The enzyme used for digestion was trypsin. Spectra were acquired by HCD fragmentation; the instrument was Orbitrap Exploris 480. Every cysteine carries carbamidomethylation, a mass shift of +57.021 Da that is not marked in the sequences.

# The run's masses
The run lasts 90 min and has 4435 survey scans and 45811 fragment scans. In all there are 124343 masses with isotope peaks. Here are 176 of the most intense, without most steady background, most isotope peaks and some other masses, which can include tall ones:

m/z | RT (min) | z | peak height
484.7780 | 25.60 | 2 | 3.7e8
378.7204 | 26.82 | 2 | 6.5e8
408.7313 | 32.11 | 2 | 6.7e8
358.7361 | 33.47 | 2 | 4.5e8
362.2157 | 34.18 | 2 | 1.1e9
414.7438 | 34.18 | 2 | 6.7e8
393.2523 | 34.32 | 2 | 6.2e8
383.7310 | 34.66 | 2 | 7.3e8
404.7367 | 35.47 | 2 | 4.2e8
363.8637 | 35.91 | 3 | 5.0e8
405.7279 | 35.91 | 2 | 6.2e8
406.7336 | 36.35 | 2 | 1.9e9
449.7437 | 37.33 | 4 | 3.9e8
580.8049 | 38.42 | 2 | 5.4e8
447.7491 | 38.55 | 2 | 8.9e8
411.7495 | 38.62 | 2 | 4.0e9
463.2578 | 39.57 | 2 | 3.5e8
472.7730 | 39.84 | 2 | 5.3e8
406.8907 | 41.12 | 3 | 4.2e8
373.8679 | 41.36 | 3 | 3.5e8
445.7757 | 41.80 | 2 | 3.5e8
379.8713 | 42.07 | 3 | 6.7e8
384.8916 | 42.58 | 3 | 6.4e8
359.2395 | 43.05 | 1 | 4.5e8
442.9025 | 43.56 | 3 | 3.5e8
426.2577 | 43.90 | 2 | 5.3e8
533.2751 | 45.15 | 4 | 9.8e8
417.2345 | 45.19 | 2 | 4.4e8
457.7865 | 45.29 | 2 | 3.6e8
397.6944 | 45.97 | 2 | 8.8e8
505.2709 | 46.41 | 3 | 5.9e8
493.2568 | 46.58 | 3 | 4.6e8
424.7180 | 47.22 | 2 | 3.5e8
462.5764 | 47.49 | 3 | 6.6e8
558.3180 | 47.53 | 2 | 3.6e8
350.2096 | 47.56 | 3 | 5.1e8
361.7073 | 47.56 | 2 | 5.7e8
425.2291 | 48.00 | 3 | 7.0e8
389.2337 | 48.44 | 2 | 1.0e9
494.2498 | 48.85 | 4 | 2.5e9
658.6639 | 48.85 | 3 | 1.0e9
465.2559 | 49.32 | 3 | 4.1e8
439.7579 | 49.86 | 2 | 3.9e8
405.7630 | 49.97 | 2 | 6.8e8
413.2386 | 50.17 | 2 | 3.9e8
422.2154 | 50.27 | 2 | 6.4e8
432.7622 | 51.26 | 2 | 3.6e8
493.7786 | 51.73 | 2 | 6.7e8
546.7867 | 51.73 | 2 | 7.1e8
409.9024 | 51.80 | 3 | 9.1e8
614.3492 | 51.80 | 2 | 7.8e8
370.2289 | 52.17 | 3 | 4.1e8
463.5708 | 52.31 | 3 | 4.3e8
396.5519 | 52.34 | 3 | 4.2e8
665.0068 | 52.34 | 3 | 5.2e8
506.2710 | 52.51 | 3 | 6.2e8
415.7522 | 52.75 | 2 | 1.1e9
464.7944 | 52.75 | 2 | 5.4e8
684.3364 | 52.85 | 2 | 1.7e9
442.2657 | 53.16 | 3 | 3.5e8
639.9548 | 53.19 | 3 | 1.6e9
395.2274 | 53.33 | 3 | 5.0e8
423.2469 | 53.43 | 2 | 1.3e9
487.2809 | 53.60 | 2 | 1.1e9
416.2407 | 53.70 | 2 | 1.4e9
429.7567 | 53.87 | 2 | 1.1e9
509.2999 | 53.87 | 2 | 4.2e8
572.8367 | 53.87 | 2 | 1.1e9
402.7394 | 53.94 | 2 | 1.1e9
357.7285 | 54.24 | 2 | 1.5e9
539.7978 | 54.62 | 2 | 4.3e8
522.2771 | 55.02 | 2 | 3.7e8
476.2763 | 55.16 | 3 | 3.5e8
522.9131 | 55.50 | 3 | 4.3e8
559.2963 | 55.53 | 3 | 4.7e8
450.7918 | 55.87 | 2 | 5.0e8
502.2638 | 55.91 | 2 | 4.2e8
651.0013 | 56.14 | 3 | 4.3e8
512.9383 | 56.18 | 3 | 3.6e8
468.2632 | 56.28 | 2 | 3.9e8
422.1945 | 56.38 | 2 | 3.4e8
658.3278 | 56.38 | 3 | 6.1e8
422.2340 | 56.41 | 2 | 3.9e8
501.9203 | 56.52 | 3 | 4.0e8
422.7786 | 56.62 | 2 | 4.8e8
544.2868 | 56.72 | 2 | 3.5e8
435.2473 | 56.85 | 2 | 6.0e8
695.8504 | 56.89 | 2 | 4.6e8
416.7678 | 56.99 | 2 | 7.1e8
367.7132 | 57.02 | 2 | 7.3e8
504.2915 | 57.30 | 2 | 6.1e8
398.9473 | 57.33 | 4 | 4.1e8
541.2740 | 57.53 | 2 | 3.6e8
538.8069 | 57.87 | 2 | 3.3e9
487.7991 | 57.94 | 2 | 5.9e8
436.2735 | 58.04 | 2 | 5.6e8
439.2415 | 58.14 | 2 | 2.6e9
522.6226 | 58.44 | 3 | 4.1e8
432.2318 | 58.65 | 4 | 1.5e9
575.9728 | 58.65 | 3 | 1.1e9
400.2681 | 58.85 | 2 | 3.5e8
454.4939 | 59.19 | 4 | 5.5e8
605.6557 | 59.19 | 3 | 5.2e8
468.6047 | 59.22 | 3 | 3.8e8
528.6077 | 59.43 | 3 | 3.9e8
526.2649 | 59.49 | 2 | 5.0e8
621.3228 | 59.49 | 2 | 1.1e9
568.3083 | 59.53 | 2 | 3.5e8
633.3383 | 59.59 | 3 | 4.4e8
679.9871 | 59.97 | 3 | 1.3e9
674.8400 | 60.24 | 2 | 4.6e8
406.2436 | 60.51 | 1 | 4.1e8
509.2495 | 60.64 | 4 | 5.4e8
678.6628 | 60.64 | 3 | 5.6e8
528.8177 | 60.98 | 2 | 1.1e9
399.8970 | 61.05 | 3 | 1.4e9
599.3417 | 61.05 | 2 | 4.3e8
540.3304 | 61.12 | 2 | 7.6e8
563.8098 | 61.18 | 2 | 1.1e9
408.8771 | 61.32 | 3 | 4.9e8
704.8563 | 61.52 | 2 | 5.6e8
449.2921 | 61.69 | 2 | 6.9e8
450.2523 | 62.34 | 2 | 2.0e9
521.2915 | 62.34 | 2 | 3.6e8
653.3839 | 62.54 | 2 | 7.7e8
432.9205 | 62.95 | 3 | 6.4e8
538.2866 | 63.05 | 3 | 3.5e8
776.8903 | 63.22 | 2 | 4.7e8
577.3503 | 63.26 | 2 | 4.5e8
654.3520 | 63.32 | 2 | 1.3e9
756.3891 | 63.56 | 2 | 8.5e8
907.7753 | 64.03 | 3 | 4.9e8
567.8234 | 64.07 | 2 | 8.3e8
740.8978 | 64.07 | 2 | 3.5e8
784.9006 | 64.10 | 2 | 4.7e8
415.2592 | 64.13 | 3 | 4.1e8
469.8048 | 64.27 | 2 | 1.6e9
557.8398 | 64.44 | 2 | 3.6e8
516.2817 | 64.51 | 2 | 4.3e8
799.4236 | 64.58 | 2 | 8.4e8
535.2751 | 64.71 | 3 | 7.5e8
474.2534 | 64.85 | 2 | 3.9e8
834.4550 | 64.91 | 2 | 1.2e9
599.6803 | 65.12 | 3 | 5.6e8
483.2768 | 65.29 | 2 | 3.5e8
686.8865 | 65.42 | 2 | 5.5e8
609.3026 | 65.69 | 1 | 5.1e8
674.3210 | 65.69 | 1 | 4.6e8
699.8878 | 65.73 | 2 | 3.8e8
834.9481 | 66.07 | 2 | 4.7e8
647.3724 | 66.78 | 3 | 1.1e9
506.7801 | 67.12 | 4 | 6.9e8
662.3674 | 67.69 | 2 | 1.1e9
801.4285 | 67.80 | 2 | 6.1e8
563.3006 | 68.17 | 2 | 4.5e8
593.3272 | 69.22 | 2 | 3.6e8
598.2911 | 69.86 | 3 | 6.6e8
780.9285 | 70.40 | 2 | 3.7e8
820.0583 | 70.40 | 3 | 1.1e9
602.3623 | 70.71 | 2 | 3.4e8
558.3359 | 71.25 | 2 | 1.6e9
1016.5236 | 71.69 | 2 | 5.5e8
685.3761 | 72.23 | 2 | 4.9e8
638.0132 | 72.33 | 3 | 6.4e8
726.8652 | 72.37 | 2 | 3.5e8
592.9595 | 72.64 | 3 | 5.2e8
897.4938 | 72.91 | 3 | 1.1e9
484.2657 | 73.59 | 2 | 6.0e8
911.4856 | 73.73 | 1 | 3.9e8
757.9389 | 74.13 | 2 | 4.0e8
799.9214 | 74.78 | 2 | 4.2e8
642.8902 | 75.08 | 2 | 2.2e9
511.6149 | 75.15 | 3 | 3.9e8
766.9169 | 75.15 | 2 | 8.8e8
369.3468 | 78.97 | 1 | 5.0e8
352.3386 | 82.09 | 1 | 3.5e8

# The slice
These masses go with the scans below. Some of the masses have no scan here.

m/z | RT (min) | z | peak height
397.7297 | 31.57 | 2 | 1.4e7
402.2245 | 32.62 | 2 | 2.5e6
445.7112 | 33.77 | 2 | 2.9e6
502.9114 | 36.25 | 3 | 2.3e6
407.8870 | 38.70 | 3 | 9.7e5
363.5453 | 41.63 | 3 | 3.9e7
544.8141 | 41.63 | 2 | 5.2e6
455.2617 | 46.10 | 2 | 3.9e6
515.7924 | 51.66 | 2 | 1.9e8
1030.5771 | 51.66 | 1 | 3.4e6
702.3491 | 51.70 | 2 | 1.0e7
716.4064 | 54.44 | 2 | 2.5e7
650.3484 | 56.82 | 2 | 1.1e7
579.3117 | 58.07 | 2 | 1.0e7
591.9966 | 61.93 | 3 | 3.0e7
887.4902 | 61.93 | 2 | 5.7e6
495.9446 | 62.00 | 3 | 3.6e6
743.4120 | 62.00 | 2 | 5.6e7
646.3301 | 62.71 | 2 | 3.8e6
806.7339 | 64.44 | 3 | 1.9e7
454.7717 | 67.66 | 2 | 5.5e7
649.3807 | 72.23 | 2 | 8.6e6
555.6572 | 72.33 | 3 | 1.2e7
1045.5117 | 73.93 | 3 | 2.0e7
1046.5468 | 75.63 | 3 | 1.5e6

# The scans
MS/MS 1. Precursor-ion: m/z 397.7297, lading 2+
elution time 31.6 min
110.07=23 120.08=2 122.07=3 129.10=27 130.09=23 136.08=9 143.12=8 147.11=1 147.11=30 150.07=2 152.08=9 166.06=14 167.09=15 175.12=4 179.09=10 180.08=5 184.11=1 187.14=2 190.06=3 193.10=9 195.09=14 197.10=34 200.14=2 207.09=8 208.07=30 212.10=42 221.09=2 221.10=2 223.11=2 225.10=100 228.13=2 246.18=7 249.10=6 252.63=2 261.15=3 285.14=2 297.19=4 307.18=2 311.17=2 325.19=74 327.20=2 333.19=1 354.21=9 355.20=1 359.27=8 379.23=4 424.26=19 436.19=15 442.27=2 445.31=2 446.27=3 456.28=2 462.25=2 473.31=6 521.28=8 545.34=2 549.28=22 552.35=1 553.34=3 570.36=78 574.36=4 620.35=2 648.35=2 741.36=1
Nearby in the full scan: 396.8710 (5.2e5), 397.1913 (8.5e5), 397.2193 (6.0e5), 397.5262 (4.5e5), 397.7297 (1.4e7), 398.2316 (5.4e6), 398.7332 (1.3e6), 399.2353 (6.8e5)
Fragment ions: y1+ = 147.11, y2+ = 246.18, y3+ = 359.27, y4+ = 473.31, y5+ = 570.36, y6++ = 354.21, b2+ = 225.10, b4+ = 436.19, b5+ = 549.28, b6+ = 648.35, y1-H2O+ = 129.10, y1-NH3+ = 130.09, y4-NH3+ = 456.28, y5-NH3+ = 553.34, b2-H2O+ = 207.09, a2+ = 197.10, a5+ = 521.28, a6+ = 620.35, int. PN-CO = 184.11, int. NL-CO = 200.14, int. PN = 212.10, int. NL = 228.13, int. PNL = 325.19, int. NLV = 327.20, int. PNLV = 424.26, int. HPNL = 462.25, imm(H) = 110.07
Leading candidate: SHPNLVK 99%

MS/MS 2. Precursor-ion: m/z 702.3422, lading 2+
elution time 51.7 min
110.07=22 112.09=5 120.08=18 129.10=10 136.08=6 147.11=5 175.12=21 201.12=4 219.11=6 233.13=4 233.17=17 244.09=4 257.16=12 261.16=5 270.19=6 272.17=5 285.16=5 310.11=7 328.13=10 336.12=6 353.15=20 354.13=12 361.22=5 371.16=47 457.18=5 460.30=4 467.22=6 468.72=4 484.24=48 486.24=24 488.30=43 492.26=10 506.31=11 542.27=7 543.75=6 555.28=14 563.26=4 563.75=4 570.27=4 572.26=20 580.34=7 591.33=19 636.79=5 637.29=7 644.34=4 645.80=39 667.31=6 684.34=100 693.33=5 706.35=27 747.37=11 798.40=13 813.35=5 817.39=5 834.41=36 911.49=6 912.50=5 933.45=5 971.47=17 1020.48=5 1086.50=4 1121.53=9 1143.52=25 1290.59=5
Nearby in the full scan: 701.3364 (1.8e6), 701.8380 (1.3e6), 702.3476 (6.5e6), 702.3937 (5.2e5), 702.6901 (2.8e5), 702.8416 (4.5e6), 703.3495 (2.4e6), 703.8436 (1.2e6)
Fragment ions: no ion series assigned
Leading candidate: unknown

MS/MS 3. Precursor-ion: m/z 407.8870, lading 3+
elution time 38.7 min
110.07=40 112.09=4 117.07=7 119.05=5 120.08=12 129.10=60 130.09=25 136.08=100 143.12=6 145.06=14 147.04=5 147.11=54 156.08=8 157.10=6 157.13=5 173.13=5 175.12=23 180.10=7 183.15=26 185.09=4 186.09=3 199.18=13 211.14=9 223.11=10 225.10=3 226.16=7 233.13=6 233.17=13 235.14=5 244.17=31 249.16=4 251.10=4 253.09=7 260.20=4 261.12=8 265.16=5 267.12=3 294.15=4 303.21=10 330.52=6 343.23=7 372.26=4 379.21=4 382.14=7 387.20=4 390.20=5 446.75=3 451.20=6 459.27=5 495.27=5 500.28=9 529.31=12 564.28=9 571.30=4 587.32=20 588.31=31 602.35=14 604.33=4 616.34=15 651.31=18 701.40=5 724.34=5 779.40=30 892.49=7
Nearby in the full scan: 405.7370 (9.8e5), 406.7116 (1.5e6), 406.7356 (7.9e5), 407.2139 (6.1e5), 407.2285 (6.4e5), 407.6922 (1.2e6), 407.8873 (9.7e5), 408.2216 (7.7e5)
Fragment ions: y1+ = 147.11, y2+ = 244.17, y3+ = 372.26, y5+ = 602.35, y1-H2O+ = 129.10, y1-NH3+ = 130.09, y2-H2O+ = 226.16, imm(Y) = 136.08
Leading candidate: YGVNSVTEKPK 65%

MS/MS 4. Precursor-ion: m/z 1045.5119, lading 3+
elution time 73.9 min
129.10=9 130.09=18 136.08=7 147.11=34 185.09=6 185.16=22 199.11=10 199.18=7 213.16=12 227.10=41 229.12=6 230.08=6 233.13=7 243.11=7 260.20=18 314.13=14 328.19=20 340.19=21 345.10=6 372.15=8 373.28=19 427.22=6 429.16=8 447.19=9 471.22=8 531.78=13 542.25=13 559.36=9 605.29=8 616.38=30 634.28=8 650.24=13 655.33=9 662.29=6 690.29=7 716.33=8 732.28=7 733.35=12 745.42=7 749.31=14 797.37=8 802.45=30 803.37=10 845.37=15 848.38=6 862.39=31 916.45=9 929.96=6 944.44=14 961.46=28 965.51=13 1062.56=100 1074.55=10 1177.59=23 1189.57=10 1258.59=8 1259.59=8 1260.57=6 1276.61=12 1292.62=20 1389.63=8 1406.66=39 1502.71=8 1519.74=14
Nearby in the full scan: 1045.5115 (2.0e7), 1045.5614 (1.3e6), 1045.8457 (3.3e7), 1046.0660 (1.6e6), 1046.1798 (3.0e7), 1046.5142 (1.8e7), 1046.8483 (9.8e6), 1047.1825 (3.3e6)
Fragment ions: y1+ = 147.11, y2+ = 260.20, y3+ = 373.28, y4+ = 559.36, y5+ = 616.38, y6+ = 745.42, y7+ = 802.45, y8+ = 965.51, y9+ = 1062.56, y9++ = 531.78, y10+ = 1177.59, y11+ = 1292.62, y12+ = 1406.66, y13+ = 1519.74, y16++ = 929.96, b2+ = 213.16, b3+ = 328.19, b5+ = 605.29, b6+ = 733.35, b7+ = 862.39, b8+ = 961.46, b9+ = 1074.55, b10+ = 1189.57, b11+ = 1276.61, b13+ = 1502.71, y1-H2O+ = 129.10, y1-NH3+ = 130.09, y12-NH3+ = 1389.63, b6-NH3+ = 716.33, b7-NH3+ = 845.37, b8-NH3+ = 944.44, b11-H2O+ = 1258.59, b11-NH3+ = 1259.59, a2+ = 185.16, int. SP = 185.09, int. PE-CO = 199.11, int. PE = 227.10, int. ID = 229.12, int. ND = 230.08, int. NQ = 243.11, int. SPE = 314.13, int. PEL = 340.19, int. NDD = 345.10, int. NQE = 372.15, int. SPEL = 427.22, int. DSPE = 429.16, int. PYGE = 447.19, int. NQEV = 471.22, int. PYGEGW = 690.29, imm(Y) = 136.08
Leading candidate: VIDYNQEVLDSPELLNDDPYGEGWLIK 99%

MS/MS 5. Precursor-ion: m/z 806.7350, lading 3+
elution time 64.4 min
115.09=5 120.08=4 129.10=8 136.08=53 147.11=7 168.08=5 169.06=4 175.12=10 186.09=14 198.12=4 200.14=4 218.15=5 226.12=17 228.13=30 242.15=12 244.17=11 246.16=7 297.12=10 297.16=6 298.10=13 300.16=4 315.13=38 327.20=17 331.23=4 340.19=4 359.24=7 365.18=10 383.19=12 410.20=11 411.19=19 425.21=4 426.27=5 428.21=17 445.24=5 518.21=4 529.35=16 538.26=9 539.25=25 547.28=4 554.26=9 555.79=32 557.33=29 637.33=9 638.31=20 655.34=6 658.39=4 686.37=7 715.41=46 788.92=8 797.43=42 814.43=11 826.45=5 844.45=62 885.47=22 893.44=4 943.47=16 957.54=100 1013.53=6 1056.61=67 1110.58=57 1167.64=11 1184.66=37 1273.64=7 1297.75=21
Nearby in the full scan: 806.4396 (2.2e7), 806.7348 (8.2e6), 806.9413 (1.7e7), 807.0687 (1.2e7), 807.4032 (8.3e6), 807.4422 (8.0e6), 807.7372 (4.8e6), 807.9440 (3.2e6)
Fragment ions: y1+ = 147.11, y2+ = 218.15, y3+ = 331.23, y5+ = 557.33, y6+ = 686.37, y8+ = 885.47, y9+ = 1013.53, y10+ = 1110.58, y10++ = 555.79, y11+ = 1273.64, y11++ = 637.33, b2+ = 228.13, b3+ = 327.20, b4+ = 426.27, b8+ = 814.43, b9+ = 943.47, y1-H2O+ = 129.10, y10-NH3++ = 547.28, a2+ = 200.14, int. PQA = 297.16, int. PEL = 340.19, int. PQAQ = 425.21, int. PQAQE = 554.26, imm(Y) = 136.08
Leading candidate: INVVSTAEEMAYPQAQEPELAK 99%
Probably co-isolated: QGELQVIEGEGLLAR (2+), giving y1+ = 175.12, b2+ = 186.09, y2+ = 246.16, b3+ = 315.13, y3+ = 359.24, b4+ = 428.21, y5+ = 529.35, b6+ = 655.34, y6+ = 658.39, y7+ = 715.41, y8+ = 844.45, y9+ = 957.54, y10+ = 1056.61, y11+ = 1184.66, y12+ = 1297.75

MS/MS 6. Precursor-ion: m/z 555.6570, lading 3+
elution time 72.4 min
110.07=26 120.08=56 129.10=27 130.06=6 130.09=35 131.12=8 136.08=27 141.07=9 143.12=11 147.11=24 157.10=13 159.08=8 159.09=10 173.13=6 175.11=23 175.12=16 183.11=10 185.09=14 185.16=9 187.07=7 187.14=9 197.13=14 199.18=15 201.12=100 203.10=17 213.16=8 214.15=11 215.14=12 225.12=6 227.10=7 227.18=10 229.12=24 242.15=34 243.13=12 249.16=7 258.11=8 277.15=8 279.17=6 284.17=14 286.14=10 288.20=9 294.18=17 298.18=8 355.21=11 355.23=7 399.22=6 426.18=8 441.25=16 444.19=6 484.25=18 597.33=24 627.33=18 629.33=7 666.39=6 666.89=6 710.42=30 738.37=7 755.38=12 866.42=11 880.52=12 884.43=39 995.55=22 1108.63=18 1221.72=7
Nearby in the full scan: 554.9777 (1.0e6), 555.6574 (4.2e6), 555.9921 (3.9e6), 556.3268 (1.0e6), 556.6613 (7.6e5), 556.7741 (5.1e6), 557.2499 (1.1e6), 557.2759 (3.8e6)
Fragment ions: y1+ = 147.11, y2+ = 284.17, y3+ = 355.21, y4+ = 484.25, y5+ = 597.33, y6+ = 710.42, y8+ = 880.52, y9+ = 995.55, y10+ = 1108.63, y11+ = 1221.72, b2+ = 203.10, y1-H2O+ = 129.10, y1-NH3+ = 130.09, y12-H2O++ = 666.39, y12-NH3++ = 666.89, b2-H2O+ = 185.09, b3-H2O+ = 298.18, a2+ = 175.11, int. LDG = 286.14, int. LQI = 355.23, int. ILDG = 399.22, imm(H) = 110.07
Leading candidate: TTLQILDGILLEAHK 99%

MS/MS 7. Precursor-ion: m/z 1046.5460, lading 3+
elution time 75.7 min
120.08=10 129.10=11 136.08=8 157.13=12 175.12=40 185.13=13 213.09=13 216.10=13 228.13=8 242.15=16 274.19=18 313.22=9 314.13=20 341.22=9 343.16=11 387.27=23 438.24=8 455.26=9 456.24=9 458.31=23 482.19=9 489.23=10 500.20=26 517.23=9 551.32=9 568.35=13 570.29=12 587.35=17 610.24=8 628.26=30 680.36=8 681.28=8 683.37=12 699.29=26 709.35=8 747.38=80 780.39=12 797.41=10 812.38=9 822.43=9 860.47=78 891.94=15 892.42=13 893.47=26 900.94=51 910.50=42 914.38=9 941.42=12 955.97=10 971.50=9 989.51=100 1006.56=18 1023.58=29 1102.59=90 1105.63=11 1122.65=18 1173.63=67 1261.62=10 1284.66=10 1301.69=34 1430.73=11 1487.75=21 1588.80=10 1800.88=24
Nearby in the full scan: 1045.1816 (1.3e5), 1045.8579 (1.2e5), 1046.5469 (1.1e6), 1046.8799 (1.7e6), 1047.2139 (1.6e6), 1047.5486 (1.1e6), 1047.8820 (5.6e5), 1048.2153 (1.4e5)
Fragment ions: y1+ = 175.12, y2+ = 274.19, y3+ = 387.27, y4+ = 458.31, y5+ = 587.35, y6+ = 747.38, y7+ = 860.47, y8+ = 989.51, y9+ = 1102.59, y10+ = 1173.63, y11+ = 1301.69, y12+ = 1430.73, y13+ = 1487.75, y14+ = 1588.80, y16+ = 1800.88, y16++ = 900.94, b2+ = 185.13, b3+ = 242.15, b4+ = 341.22, b5+ = 455.26, b6+ = 568.35, b7+ = 683.37, b8+ = 797.41, b9+ = 910.50, b10+ = 1023.58, b11+ = 1122.65, y8-H2O+ = 971.50, y11-NH3+ = 1284.66, y16-H2O++ = 891.94, y16-NH3++ = 892.42, y17-H2O++ = 955.97, b5-NH3+ = 438.24, b6-NH3+ = 551.32, b8-NH3+ = 780.39, b9-NH3+ = 893.47, b10-NH3+ = 1006.56, b11-NH3+ = 1105.63, a2+ = 157.13, a4+ = 313.22, int. PD = 213.09, int. SQ = 216.10, int. NI = 228.13, int. PDT = 314.13, int. NID = 343.16, int. IDNL = 456.24, int. PDTGE = 500.20, int. PDTGEQ = 628.26
Leading candidate: ALGVNIDNLLVSQPDTGEQALEICEALVR 99%

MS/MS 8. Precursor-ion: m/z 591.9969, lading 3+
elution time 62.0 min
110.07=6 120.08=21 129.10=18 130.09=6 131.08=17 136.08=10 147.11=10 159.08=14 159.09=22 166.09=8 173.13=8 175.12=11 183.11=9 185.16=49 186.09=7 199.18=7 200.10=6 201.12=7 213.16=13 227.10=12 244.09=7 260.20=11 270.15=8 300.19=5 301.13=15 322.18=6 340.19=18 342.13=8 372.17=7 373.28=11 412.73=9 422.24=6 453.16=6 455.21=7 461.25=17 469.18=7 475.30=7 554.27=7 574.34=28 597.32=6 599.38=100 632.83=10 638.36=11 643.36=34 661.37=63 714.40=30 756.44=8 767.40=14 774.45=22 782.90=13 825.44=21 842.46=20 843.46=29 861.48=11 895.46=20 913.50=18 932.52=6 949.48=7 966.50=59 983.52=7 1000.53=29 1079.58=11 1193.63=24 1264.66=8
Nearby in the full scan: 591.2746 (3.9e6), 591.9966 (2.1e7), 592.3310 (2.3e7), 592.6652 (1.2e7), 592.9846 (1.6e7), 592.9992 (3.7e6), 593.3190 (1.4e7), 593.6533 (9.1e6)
Fragment ions: y1+ = 147.11, y2+ = 260.20, y3+ = 373.28, y5+ = 599.38, y5++ = 300.19, y6+ = 714.40, y7+ = 842.46, y8+ = 913.50, y9+ = 1000.53, b5+ = 461.25, b6+ = 574.34, b7+ = 661.37, b8+ = 774.45, b9+ = 861.48, b10+ = 932.52, y1-H2O+ = 129.10, y1-NH3+ = 130.09, y7-NH3+ = 825.44, y7-H2O++ = 412.73, b3-H2O++ = 120.08, b7-H2O+ = 643.36, b7-H2O++ = 322.18, b8-H2O+ = 756.44, b9-H2O+ = 843.46, b9-H2O++ = 422.24, int. SA-CO = 131.08, int. SA = 159.08, int. LS-CO = 173.13, int. LS-H2O = 183.11, int. GAG = 186.09, int. AQ = 200.10, int. LS = 201.12, int. PE = 227.10, int. QD = 244.09, int. PEL = 340.19, int. DPE = 342.13, int. DPEL = 455.21
Leading candidate: KGAGFLSISAQDPELLK 99%
Probably co-isolated: VLGGWANIAQEYATKR (3+), giving y1+ = 175.12, b2+ = 213.16, y4+ = 475.30, y5+ = 638.36, y6+ = 767.40, y7+ = 895.46, y8+ = 966.50, y9+ = 1079.58, y10+ = 1193.63, y11+ = 1264.66

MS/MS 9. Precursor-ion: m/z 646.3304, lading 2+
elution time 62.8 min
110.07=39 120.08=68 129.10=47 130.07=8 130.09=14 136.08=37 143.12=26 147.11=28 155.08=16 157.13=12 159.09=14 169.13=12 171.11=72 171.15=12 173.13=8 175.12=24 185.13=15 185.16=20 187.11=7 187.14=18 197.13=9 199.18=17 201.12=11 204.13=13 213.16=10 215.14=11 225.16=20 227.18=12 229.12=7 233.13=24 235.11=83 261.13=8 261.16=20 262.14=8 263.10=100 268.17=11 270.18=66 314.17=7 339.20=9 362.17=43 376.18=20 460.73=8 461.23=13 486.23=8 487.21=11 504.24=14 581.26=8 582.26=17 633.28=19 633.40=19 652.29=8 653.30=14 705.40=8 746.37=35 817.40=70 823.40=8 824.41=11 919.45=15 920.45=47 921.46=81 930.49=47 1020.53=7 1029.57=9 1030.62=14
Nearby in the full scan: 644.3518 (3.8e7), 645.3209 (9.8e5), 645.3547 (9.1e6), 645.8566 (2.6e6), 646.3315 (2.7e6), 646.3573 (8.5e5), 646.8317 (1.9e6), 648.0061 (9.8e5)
Fragment ions: y1+ = 147.11, y2+ = 204.13, y3+ = 261.16, y4+ = 376.18, y5+ = 504.24, y6+ = 633.28, y7+ = 746.37, y8+ = 817.40, y9+ = 930.49, b2+ = 263.10, b3+ = 362.17, y1-H2O+ = 129.10, y1-NH3+ = 130.09, y2-NH3+ = 187.11, y5-H2O+ = 486.23, y5-NH3+ = 487.21, a2+ = 235.11, int. IA-CO = 157.13, int. IA = 185.13, int. VI-CO = 185.16, int. VI = 213.16, int. ALE = 314.17, imm(F) = 120.08
Leading candidate: DFVIALEQDGGK 99%

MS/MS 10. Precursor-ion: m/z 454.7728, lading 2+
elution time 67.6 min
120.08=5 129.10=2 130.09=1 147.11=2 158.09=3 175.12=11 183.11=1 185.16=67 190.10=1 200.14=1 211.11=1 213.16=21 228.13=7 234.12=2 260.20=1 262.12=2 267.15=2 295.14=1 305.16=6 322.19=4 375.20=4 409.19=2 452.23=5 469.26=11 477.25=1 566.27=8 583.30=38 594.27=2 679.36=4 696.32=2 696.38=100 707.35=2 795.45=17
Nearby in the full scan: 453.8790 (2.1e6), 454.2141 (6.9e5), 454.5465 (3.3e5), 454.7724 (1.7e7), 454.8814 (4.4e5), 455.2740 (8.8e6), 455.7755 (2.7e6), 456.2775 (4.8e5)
Fragment ions: y1+ = 175.12, y2+ = 322.19, y3+ = 469.26, y4+ = 583.30, y5+ = 696.38, y6+ = 795.45, b2+ = 213.16, y1-NH3+ = 158.09, y2-NH3+ = 305.16, y3-NH3+ = 452.23, y4-NH3+ = 566.27, y5-NH3+ = 679.36, a2+ = 185.16, int. IN-CO = 200.14, int. IN = 228.13, int. NF-CO = 234.12, int. NF = 262.12, int. FF-CO = 267.15, int. FF = 295.14, int. INF = 375.20, int. NFF = 409.19, imm(F) = 120.08
Leading candidate: LVINFFR 99%

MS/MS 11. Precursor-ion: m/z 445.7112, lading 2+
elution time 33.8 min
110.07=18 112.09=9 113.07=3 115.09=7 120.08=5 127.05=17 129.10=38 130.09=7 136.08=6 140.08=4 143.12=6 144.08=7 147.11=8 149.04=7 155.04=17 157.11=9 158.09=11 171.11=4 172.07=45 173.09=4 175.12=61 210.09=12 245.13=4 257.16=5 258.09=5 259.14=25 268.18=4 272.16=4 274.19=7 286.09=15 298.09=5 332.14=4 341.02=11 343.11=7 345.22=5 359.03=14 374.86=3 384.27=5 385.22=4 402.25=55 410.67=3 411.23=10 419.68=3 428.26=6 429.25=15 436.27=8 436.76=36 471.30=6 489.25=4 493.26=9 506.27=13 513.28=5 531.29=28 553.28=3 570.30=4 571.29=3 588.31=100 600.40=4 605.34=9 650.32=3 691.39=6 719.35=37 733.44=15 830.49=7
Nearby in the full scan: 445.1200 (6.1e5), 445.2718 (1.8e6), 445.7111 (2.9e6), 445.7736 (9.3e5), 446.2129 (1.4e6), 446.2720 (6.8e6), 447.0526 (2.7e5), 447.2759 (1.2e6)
Fragment ions: y1+ = 175.12, y2+ = 274.19, y3+ = 345.22, y4+ = 402.25, y5+ = 531.29, y6+ = 588.31, y7+ = 719.35, b2+ = 172.07, y1-H2O+ = 157.11, y1-NH3+ = 158.09, y2-NH3+ = 257.16, y4-NH3+ = 385.22, y5-H2O+ = 513.28, y6-H2O+ = 570.30, y6-NH3+ = 571.29, b2-NH3+ = 155.04, b3-NH3+ = 286.09, b4-NH3+ = 343.11, a2+ = 144.08, int. AV-CO = 143.12, int. AV = 171.11, imm(R-NH3) = 112.09
Leading candidate: GNMGEGAVR 99%

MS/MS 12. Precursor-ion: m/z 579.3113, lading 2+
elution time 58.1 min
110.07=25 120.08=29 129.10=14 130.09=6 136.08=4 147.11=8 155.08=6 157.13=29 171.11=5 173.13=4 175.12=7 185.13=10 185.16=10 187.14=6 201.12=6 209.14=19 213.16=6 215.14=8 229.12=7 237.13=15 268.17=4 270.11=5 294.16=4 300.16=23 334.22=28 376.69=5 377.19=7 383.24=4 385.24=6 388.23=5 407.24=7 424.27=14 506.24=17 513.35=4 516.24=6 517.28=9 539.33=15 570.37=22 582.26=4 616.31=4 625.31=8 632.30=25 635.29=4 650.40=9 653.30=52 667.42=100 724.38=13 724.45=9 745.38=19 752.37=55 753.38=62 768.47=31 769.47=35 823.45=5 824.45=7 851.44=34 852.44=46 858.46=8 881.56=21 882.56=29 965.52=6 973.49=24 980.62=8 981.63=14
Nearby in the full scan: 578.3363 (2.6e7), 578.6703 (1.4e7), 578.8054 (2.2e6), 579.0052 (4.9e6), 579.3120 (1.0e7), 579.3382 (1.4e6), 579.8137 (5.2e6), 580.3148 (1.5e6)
Fragment ions: y1+ = 175.12, y4+ = 388.23, y5+ = 517.28, y6+ = 632.30, y7+ = 745.38, y8+ = 858.46, y9+ = 973.49, b2+ = 185.13, b3+ = 300.16, a2+ = 157.13
Leading candidate: AIDLIDEAAAR 99%
Probably co-isolated: HVGPDFVVITPGIRPK (3+), giving y1+ = 147.11, b2+ = 237.13, b3+ = 294.16, b5+ = 506.24, y4+ = 513.35, y5+ = 570.37, b6+ = 653.30, y6+ = 667.42, b7+ = 752.37, y7+ = 768.47, b8+ = 851.44, y8+ = 881.56, y9+ = 980.62

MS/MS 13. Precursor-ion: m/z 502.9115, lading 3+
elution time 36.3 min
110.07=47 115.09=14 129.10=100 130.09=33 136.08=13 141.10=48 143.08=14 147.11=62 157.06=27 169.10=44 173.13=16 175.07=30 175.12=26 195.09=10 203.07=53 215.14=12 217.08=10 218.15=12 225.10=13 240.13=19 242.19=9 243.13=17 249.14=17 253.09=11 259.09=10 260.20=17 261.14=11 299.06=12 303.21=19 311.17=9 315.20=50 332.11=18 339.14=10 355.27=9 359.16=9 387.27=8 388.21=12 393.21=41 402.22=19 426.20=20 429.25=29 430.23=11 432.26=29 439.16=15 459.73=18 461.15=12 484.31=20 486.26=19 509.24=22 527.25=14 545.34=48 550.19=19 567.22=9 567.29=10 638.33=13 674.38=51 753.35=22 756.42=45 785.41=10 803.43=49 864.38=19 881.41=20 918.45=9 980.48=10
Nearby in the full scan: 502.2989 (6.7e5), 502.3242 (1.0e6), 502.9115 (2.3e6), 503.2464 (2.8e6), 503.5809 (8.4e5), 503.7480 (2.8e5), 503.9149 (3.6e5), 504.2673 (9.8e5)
Fragment ions: y1+ = 147.11, y2+ = 218.15, y3+ = 315.20, y4+ = 430.23, y5+ = 567.29, y6+ = 638.33, y7+ = 753.35, y8+ = 881.41, y9+ = 980.48, b2+ = 169.10, b3+ = 240.13, b4+ = 311.17, b5+ = 426.20, b6+ = 527.25, y1-H2O+ = 129.10, y1-NH3+ = 130.09, y8-NH3+ = 864.38, b6-H2O+ = 509.24, a2+ = 141.10, int. AADT = 359.16, int. DAHD = 439.16, imm(H) = 110.07
Leading candidate: PAAADTVQDAHDPAK 99%

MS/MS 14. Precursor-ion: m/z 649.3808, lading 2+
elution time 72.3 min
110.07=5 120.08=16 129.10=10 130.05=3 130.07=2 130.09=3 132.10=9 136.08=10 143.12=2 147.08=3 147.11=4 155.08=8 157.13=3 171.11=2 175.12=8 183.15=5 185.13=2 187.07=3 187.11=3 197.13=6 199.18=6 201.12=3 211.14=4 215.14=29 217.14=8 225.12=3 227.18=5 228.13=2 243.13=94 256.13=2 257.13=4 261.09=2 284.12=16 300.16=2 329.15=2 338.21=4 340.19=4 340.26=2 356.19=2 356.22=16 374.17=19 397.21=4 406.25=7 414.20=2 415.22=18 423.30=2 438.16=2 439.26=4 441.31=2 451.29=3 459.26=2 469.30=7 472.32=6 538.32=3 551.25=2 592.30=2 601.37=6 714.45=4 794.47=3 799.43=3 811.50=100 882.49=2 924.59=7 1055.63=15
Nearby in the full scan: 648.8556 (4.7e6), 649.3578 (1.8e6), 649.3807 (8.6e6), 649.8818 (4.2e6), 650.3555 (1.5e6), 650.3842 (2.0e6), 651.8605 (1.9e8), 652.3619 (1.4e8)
Fragment ions: y1+ = 175.12, y4+ = 472.32, y5+ = 601.37, y6+ = 714.45, y7+ = 811.50, y7++ = 406.25, y8+ = 924.59, y9+ = 1055.63, b2+ = 243.13, b3+ = 374.17, y7-NH3+ = 794.47, b2-H2O+ = 225.12, a2+ = 215.14, int. IP-CO = 183.15, int. IP = 211.14, int. EM = 261.09, int. PLE = 340.19, int. PLEV = 439.26, int. PLEVV = 538.32
Leading candidate: LEMIPLEVVVR 99%

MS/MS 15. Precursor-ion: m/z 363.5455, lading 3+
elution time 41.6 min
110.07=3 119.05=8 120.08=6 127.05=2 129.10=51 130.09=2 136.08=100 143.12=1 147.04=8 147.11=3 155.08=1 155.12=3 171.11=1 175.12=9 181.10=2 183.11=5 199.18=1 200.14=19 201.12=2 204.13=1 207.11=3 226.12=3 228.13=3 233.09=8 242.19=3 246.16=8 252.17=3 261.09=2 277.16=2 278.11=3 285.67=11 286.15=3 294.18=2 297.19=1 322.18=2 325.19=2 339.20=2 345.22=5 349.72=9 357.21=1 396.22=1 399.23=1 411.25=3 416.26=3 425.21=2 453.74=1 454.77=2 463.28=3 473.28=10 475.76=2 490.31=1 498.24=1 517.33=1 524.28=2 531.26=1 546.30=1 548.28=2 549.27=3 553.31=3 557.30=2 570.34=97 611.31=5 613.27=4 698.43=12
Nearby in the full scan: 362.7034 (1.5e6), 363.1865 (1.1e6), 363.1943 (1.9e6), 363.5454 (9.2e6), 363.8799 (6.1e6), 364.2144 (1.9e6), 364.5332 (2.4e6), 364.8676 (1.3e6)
Fragment ions: y1+ = 175.12, y2+ = 246.16, y3+ = 345.22, y4+ = 416.26, y5+ = 473.28, y6+ = 570.34, y6++ = 285.67, y7+ = 698.43, y7++ = 349.72, y9++ = 463.28, b2+ = 278.11, y4-NH3+ = 399.23, y6-NH3+ = 553.31, y6-NH3++ = 277.16, y9-NH3++ = 454.77, b2-NH3+ = 261.09, int. AV-CO = 143.12, int. PG = 155.08, int. AV = 171.11, int. NI-CO = 200.14, int. PGA = 226.12, int. NI = 228.13, int. IK = 242.19, int. PGAV = 325.19, int. PGAVA = 396.22, imm(Y) = 136.08
Leading candidate: YNIKPGAVAR 99%

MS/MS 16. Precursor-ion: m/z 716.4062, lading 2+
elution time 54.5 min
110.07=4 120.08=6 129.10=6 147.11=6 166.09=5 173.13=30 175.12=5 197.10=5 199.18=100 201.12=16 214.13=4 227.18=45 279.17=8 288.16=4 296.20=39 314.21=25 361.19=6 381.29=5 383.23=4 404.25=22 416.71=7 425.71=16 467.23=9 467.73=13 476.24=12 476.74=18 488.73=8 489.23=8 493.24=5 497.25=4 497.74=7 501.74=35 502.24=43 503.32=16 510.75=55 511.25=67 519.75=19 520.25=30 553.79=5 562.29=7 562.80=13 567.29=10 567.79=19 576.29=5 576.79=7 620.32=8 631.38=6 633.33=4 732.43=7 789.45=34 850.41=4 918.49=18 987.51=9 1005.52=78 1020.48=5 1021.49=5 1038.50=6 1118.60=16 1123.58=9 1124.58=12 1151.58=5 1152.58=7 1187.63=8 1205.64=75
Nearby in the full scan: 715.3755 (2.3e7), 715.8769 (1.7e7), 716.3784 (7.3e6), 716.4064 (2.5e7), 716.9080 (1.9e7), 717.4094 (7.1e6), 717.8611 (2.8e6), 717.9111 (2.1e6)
Fragment ions: y1+ = 147.11, y4+ = 404.25, y5+ = 503.32, y6+ = 631.38, y7+ = 732.43, y8+ = 789.45, y9+ = 918.49, y10+ = 1005.52, y11+ = 1118.60, y12+ = 1205.64, b2+ = 227.18, b3+ = 314.21, y1-H2O+ = 129.10, y10-H2O+ = 987.51, y12-H2O+ = 1187.63, b3-H2O+ = 296.20, a2+ = 199.18, int. IS-CO = 173.13, int. IS = 201.12, int. SIS = 288.16
Leading candidate: IISISEGTQVGTVK 99%

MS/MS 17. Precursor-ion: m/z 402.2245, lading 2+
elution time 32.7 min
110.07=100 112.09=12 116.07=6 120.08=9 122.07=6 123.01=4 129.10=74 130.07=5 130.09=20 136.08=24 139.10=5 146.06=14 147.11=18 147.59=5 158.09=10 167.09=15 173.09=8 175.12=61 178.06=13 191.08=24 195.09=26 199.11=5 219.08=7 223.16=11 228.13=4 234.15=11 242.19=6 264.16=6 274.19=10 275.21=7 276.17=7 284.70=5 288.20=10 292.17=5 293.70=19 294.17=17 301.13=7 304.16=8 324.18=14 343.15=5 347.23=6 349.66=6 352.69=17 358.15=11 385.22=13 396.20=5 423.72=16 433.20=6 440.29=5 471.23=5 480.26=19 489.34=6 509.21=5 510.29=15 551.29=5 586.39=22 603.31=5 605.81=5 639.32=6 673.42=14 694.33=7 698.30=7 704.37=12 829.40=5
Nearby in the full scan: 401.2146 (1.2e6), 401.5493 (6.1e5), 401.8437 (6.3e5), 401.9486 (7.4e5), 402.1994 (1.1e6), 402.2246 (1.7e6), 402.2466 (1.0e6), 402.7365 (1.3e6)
Fragment ions: y1+ = 147.11, y2+ = 234.15, y3+ = 347.23, y4+ = 510.29, y5++ = 324.18, y6+ = 704.37, y6++ = 352.69, y1-NH3+ = 130.09, b6-H2O+ = 639.32, a2+ = 129.10, int. GHY = 358.15, int. GHYL = 471.23, imm(H) = 110.07, imm(Y) = 136.08
Leading candidate: VGHYLSK 99%

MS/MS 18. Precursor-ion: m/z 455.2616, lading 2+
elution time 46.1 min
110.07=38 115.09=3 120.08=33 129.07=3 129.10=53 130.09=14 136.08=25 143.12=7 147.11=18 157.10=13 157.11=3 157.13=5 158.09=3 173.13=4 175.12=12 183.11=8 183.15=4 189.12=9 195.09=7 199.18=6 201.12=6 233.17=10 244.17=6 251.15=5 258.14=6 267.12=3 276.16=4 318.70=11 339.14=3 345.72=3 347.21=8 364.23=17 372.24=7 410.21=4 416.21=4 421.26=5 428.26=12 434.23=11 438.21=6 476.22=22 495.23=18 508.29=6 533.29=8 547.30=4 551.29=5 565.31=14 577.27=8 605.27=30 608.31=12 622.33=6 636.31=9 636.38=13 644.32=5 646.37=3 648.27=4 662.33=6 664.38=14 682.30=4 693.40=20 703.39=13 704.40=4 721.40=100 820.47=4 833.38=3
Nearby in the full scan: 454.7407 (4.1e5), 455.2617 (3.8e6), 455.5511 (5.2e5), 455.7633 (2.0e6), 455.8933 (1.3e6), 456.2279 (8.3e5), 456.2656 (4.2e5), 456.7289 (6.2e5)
Fragment ions: no ion series assigned
Leading candidate: unassigned

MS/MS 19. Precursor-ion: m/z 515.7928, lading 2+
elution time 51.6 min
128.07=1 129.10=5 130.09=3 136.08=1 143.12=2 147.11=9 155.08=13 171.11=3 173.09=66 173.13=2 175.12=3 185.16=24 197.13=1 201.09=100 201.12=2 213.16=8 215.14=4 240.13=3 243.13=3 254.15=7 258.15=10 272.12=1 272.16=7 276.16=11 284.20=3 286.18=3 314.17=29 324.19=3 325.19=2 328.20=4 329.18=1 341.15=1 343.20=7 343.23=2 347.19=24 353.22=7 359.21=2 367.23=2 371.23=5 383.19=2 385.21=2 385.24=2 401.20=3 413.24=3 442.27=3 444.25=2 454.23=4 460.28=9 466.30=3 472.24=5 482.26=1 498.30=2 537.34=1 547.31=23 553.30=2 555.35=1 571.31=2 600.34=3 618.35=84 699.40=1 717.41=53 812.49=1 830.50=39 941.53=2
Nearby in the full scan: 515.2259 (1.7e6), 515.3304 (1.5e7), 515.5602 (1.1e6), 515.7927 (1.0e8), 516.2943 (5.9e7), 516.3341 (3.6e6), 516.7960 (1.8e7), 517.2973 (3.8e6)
Fragment ions: y1+ = 147.11, y2+ = 276.16, y3+ = 347.19, y4+ = 460.28, y5+ = 547.31, y6+ = 618.35, y7+ = 717.41, y7++ = 359.21, y8+ = 830.50, b2+ = 201.09, b3+ = 314.17, b4+ = 413.24, b6+ = 571.31, y1-H2O+ = 129.10, y1-NH3+ = 130.09, y2-H2O+ = 258.15, y3-H2O+ = 329.18, y4-H2O+ = 442.27, y6-H2O+ = 600.34, y7-H2O+ = 699.40, y8-H2O+ = 812.49, y9-H2O+ = 941.53, b6-H2O+ = 553.30, a2+ = 173.09, a3+ = 286.18, a4+ = 385.24, int. VA-CO = 143.12, int. VA = 171.11, int. SI-CO = 173.13, int. LV-CO = 185.16, int. SI = 201.12, int. LV = 213.16, int. EL-CO = 215.14, int. EL = 243.13, int. ASI-H2O = 254.15, int. ASI = 272.16, int. LVA = 284.20, int. ASIA = 343.20, int. LVAS = 371.23, int. SIAE = 401.20
Leading candidate: AELVASIAEK 99%

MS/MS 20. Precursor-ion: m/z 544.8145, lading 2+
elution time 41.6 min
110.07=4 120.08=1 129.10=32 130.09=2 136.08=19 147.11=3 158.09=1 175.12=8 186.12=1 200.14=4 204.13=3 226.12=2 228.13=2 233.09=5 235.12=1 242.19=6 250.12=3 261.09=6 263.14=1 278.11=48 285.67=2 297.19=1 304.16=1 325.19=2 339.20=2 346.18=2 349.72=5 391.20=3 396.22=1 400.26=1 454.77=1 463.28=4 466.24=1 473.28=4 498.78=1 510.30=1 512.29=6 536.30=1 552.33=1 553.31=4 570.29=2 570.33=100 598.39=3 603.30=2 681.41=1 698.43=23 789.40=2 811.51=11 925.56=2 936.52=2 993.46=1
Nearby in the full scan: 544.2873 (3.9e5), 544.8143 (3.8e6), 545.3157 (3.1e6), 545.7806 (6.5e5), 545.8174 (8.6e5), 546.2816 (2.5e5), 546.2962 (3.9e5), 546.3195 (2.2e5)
Same neutral mass as scan 15, at another charge and at about the same time. Recurring here: that scan's b2+, y1+, y5+, y6+, y6++, y7+, y7++ and y9++.
Fragment ions: y1+ = 175.12, y5+ = 473.28, y6+ = 570.33, y6++ = 285.67, y7+ = 698.43, y7++ = 349.72, y8+ = 811.51, y9+ = 925.56, y9++ = 463.28, b2+ = 278.11, b3+ = 391.20, y1-NH3+ = 158.09, y6-NH3+ = 553.31, y7-NH3+ = 681.41, y9-NH3++ = 454.77, b2-NH3+ = 261.09, a2+ = 250.12, prec-NH3++ = 536.30, int. NI-CO = 200.14, int. PGA = 226.12, int. NI = 228.13, int. IK = 242.19, int. PGAV = 325.19, int. PGAVA = 396.22, imm(Y) = 136.08
Leading candidate: YNIKPGAVAR 99%

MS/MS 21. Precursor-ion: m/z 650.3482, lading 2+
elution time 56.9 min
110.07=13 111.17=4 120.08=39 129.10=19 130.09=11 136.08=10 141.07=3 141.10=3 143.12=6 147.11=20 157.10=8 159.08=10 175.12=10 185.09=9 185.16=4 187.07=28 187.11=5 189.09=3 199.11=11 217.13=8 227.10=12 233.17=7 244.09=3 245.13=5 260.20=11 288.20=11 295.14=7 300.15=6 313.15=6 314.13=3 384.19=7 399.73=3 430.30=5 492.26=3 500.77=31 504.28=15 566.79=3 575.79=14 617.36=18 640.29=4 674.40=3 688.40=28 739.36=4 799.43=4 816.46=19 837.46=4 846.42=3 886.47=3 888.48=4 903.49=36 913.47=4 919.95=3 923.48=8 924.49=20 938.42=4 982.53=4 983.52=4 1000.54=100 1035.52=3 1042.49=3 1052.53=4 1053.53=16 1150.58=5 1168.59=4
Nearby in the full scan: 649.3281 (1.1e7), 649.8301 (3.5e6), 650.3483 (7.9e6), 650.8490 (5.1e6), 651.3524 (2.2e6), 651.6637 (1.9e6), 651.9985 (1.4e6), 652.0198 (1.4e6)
Fragment ions: y1+ = 175.12, y2+ = 288.20, y4+ = 504.28, y5+ = 617.36, y6+ = 688.40, y7+ = 816.46, y8+ = 903.49, y9+ = 1000.54, y9++ = 500.77, b2+ = 187.07, b3+ = 300.15, y7-NH3+ = 799.43, y7-H2O++ = 399.73, y8-NH3+ = 886.47, y9-H2O+ = 982.53, y9-NH3+ = 983.52, y9-NH3++ = 492.26, a2+ = 159.08, int. PS-CO = 157.10, int. PS = 185.09, int. PSQ-H2O = 295.14, int. PSQ = 313.15, int. PSQA = 384.19
Leading candidate: GEIPSQALSEIR 99%

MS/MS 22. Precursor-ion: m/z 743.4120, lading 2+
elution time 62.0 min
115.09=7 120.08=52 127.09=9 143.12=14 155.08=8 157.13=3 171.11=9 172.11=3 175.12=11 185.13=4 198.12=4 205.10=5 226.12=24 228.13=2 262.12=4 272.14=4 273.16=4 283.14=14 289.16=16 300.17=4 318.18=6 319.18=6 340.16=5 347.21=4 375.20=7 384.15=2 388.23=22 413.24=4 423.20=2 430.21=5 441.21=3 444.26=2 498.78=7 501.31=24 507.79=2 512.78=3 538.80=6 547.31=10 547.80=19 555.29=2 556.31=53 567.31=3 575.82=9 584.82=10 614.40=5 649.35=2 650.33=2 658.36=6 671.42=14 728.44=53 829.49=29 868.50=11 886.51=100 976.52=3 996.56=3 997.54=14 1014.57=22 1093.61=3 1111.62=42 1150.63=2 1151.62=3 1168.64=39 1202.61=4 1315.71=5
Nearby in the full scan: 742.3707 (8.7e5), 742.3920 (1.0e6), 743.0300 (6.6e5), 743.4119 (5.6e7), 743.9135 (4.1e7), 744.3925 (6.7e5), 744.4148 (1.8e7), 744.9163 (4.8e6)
Fragment ions: y1+ = 175.12, y2+ = 289.16, y3+ = 388.23, y4+ = 501.31, y5+ = 614.40, y6+ = 671.42, y7+ = 728.44, y8+ = 829.49, y9+ = 886.51, y10+ = 1014.57, y10++ = 507.79, y11+ = 1111.62, y11++ = 556.31, y12+ = 1168.64, y12++ = 584.82, y13+ = 1315.71, y13++ = 658.36, b2+ = 171.11, b3+ = 318.18, b4+ = 375.20, y2-NH3+ = 272.14, y9-H2O+ = 868.50, y10-H2O+ = 996.56, y10-NH3+ = 997.54, y10-H2O++ = 498.78, y11-H2O+ = 1093.61, y11-H2O++ = 547.31, y11-NH3++ = 547.80, y12-H2O+ = 1150.63, y12-NH3+ = 1151.62, y12-H2O++ = 575.82, y13-H2O++ = 649.35, b3-H2O+ = 300.17, a2+ = 143.12, a4+ = 347.21, int. GP-CO = 127.09, int. GP = 155.08, int. PQ-CO = 198.12, int. FG = 205.10, int. PQ = 226.12, int. GGI = 228.13, int. GPQ = 283.14, int. GPQG = 340.16, int. FGPQ = 430.21, int. PQGTG = 441.21, imm(F) = 120.08
Leading candidate: GLFGPQGTGGIIVNR 99%

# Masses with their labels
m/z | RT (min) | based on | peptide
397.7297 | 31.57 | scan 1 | SHPNLVK
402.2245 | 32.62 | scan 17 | VGHYLSK
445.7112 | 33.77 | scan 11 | GNMGEGAVR
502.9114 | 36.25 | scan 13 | PAAADTVQDAHDPAK
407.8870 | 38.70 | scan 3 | YGVNSVTEKPK (uncertain)
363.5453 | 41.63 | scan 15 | YNIKPGAVAR
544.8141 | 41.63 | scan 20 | YNIKPGAVAR
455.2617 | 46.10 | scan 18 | unlabelled
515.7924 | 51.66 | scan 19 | AELVASIAEK
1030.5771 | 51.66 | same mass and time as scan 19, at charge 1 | AELVASIAEK
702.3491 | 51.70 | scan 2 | unlabelled
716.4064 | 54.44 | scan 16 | IISISEGTQVGTVK
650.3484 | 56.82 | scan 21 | GEIPSQALSEIR
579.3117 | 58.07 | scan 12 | AIDLIDEAAAR
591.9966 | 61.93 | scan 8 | KGAGFLSISAQDPELLK
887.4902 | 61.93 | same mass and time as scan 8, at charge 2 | KGAGFLSISAQDPELLK
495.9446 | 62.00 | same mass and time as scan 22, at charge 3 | GLFGPQGTGGIIVNR
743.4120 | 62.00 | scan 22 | GLFGPQGTGGIIVNR
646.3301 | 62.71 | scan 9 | DFVIALEQDGGK
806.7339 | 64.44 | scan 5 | INVVSTAEEMAYPQAQEPELAK
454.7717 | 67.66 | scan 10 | LVINFFR
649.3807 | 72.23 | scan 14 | LEMIPLEVVVR
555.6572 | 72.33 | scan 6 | TTLQILDGILLEAHK
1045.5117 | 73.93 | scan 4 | VIDYNQEVLDSPELLNDDPYGEGWLIK
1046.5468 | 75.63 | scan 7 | ALGVNIDNLLVSQPDTGEQALEICEALVR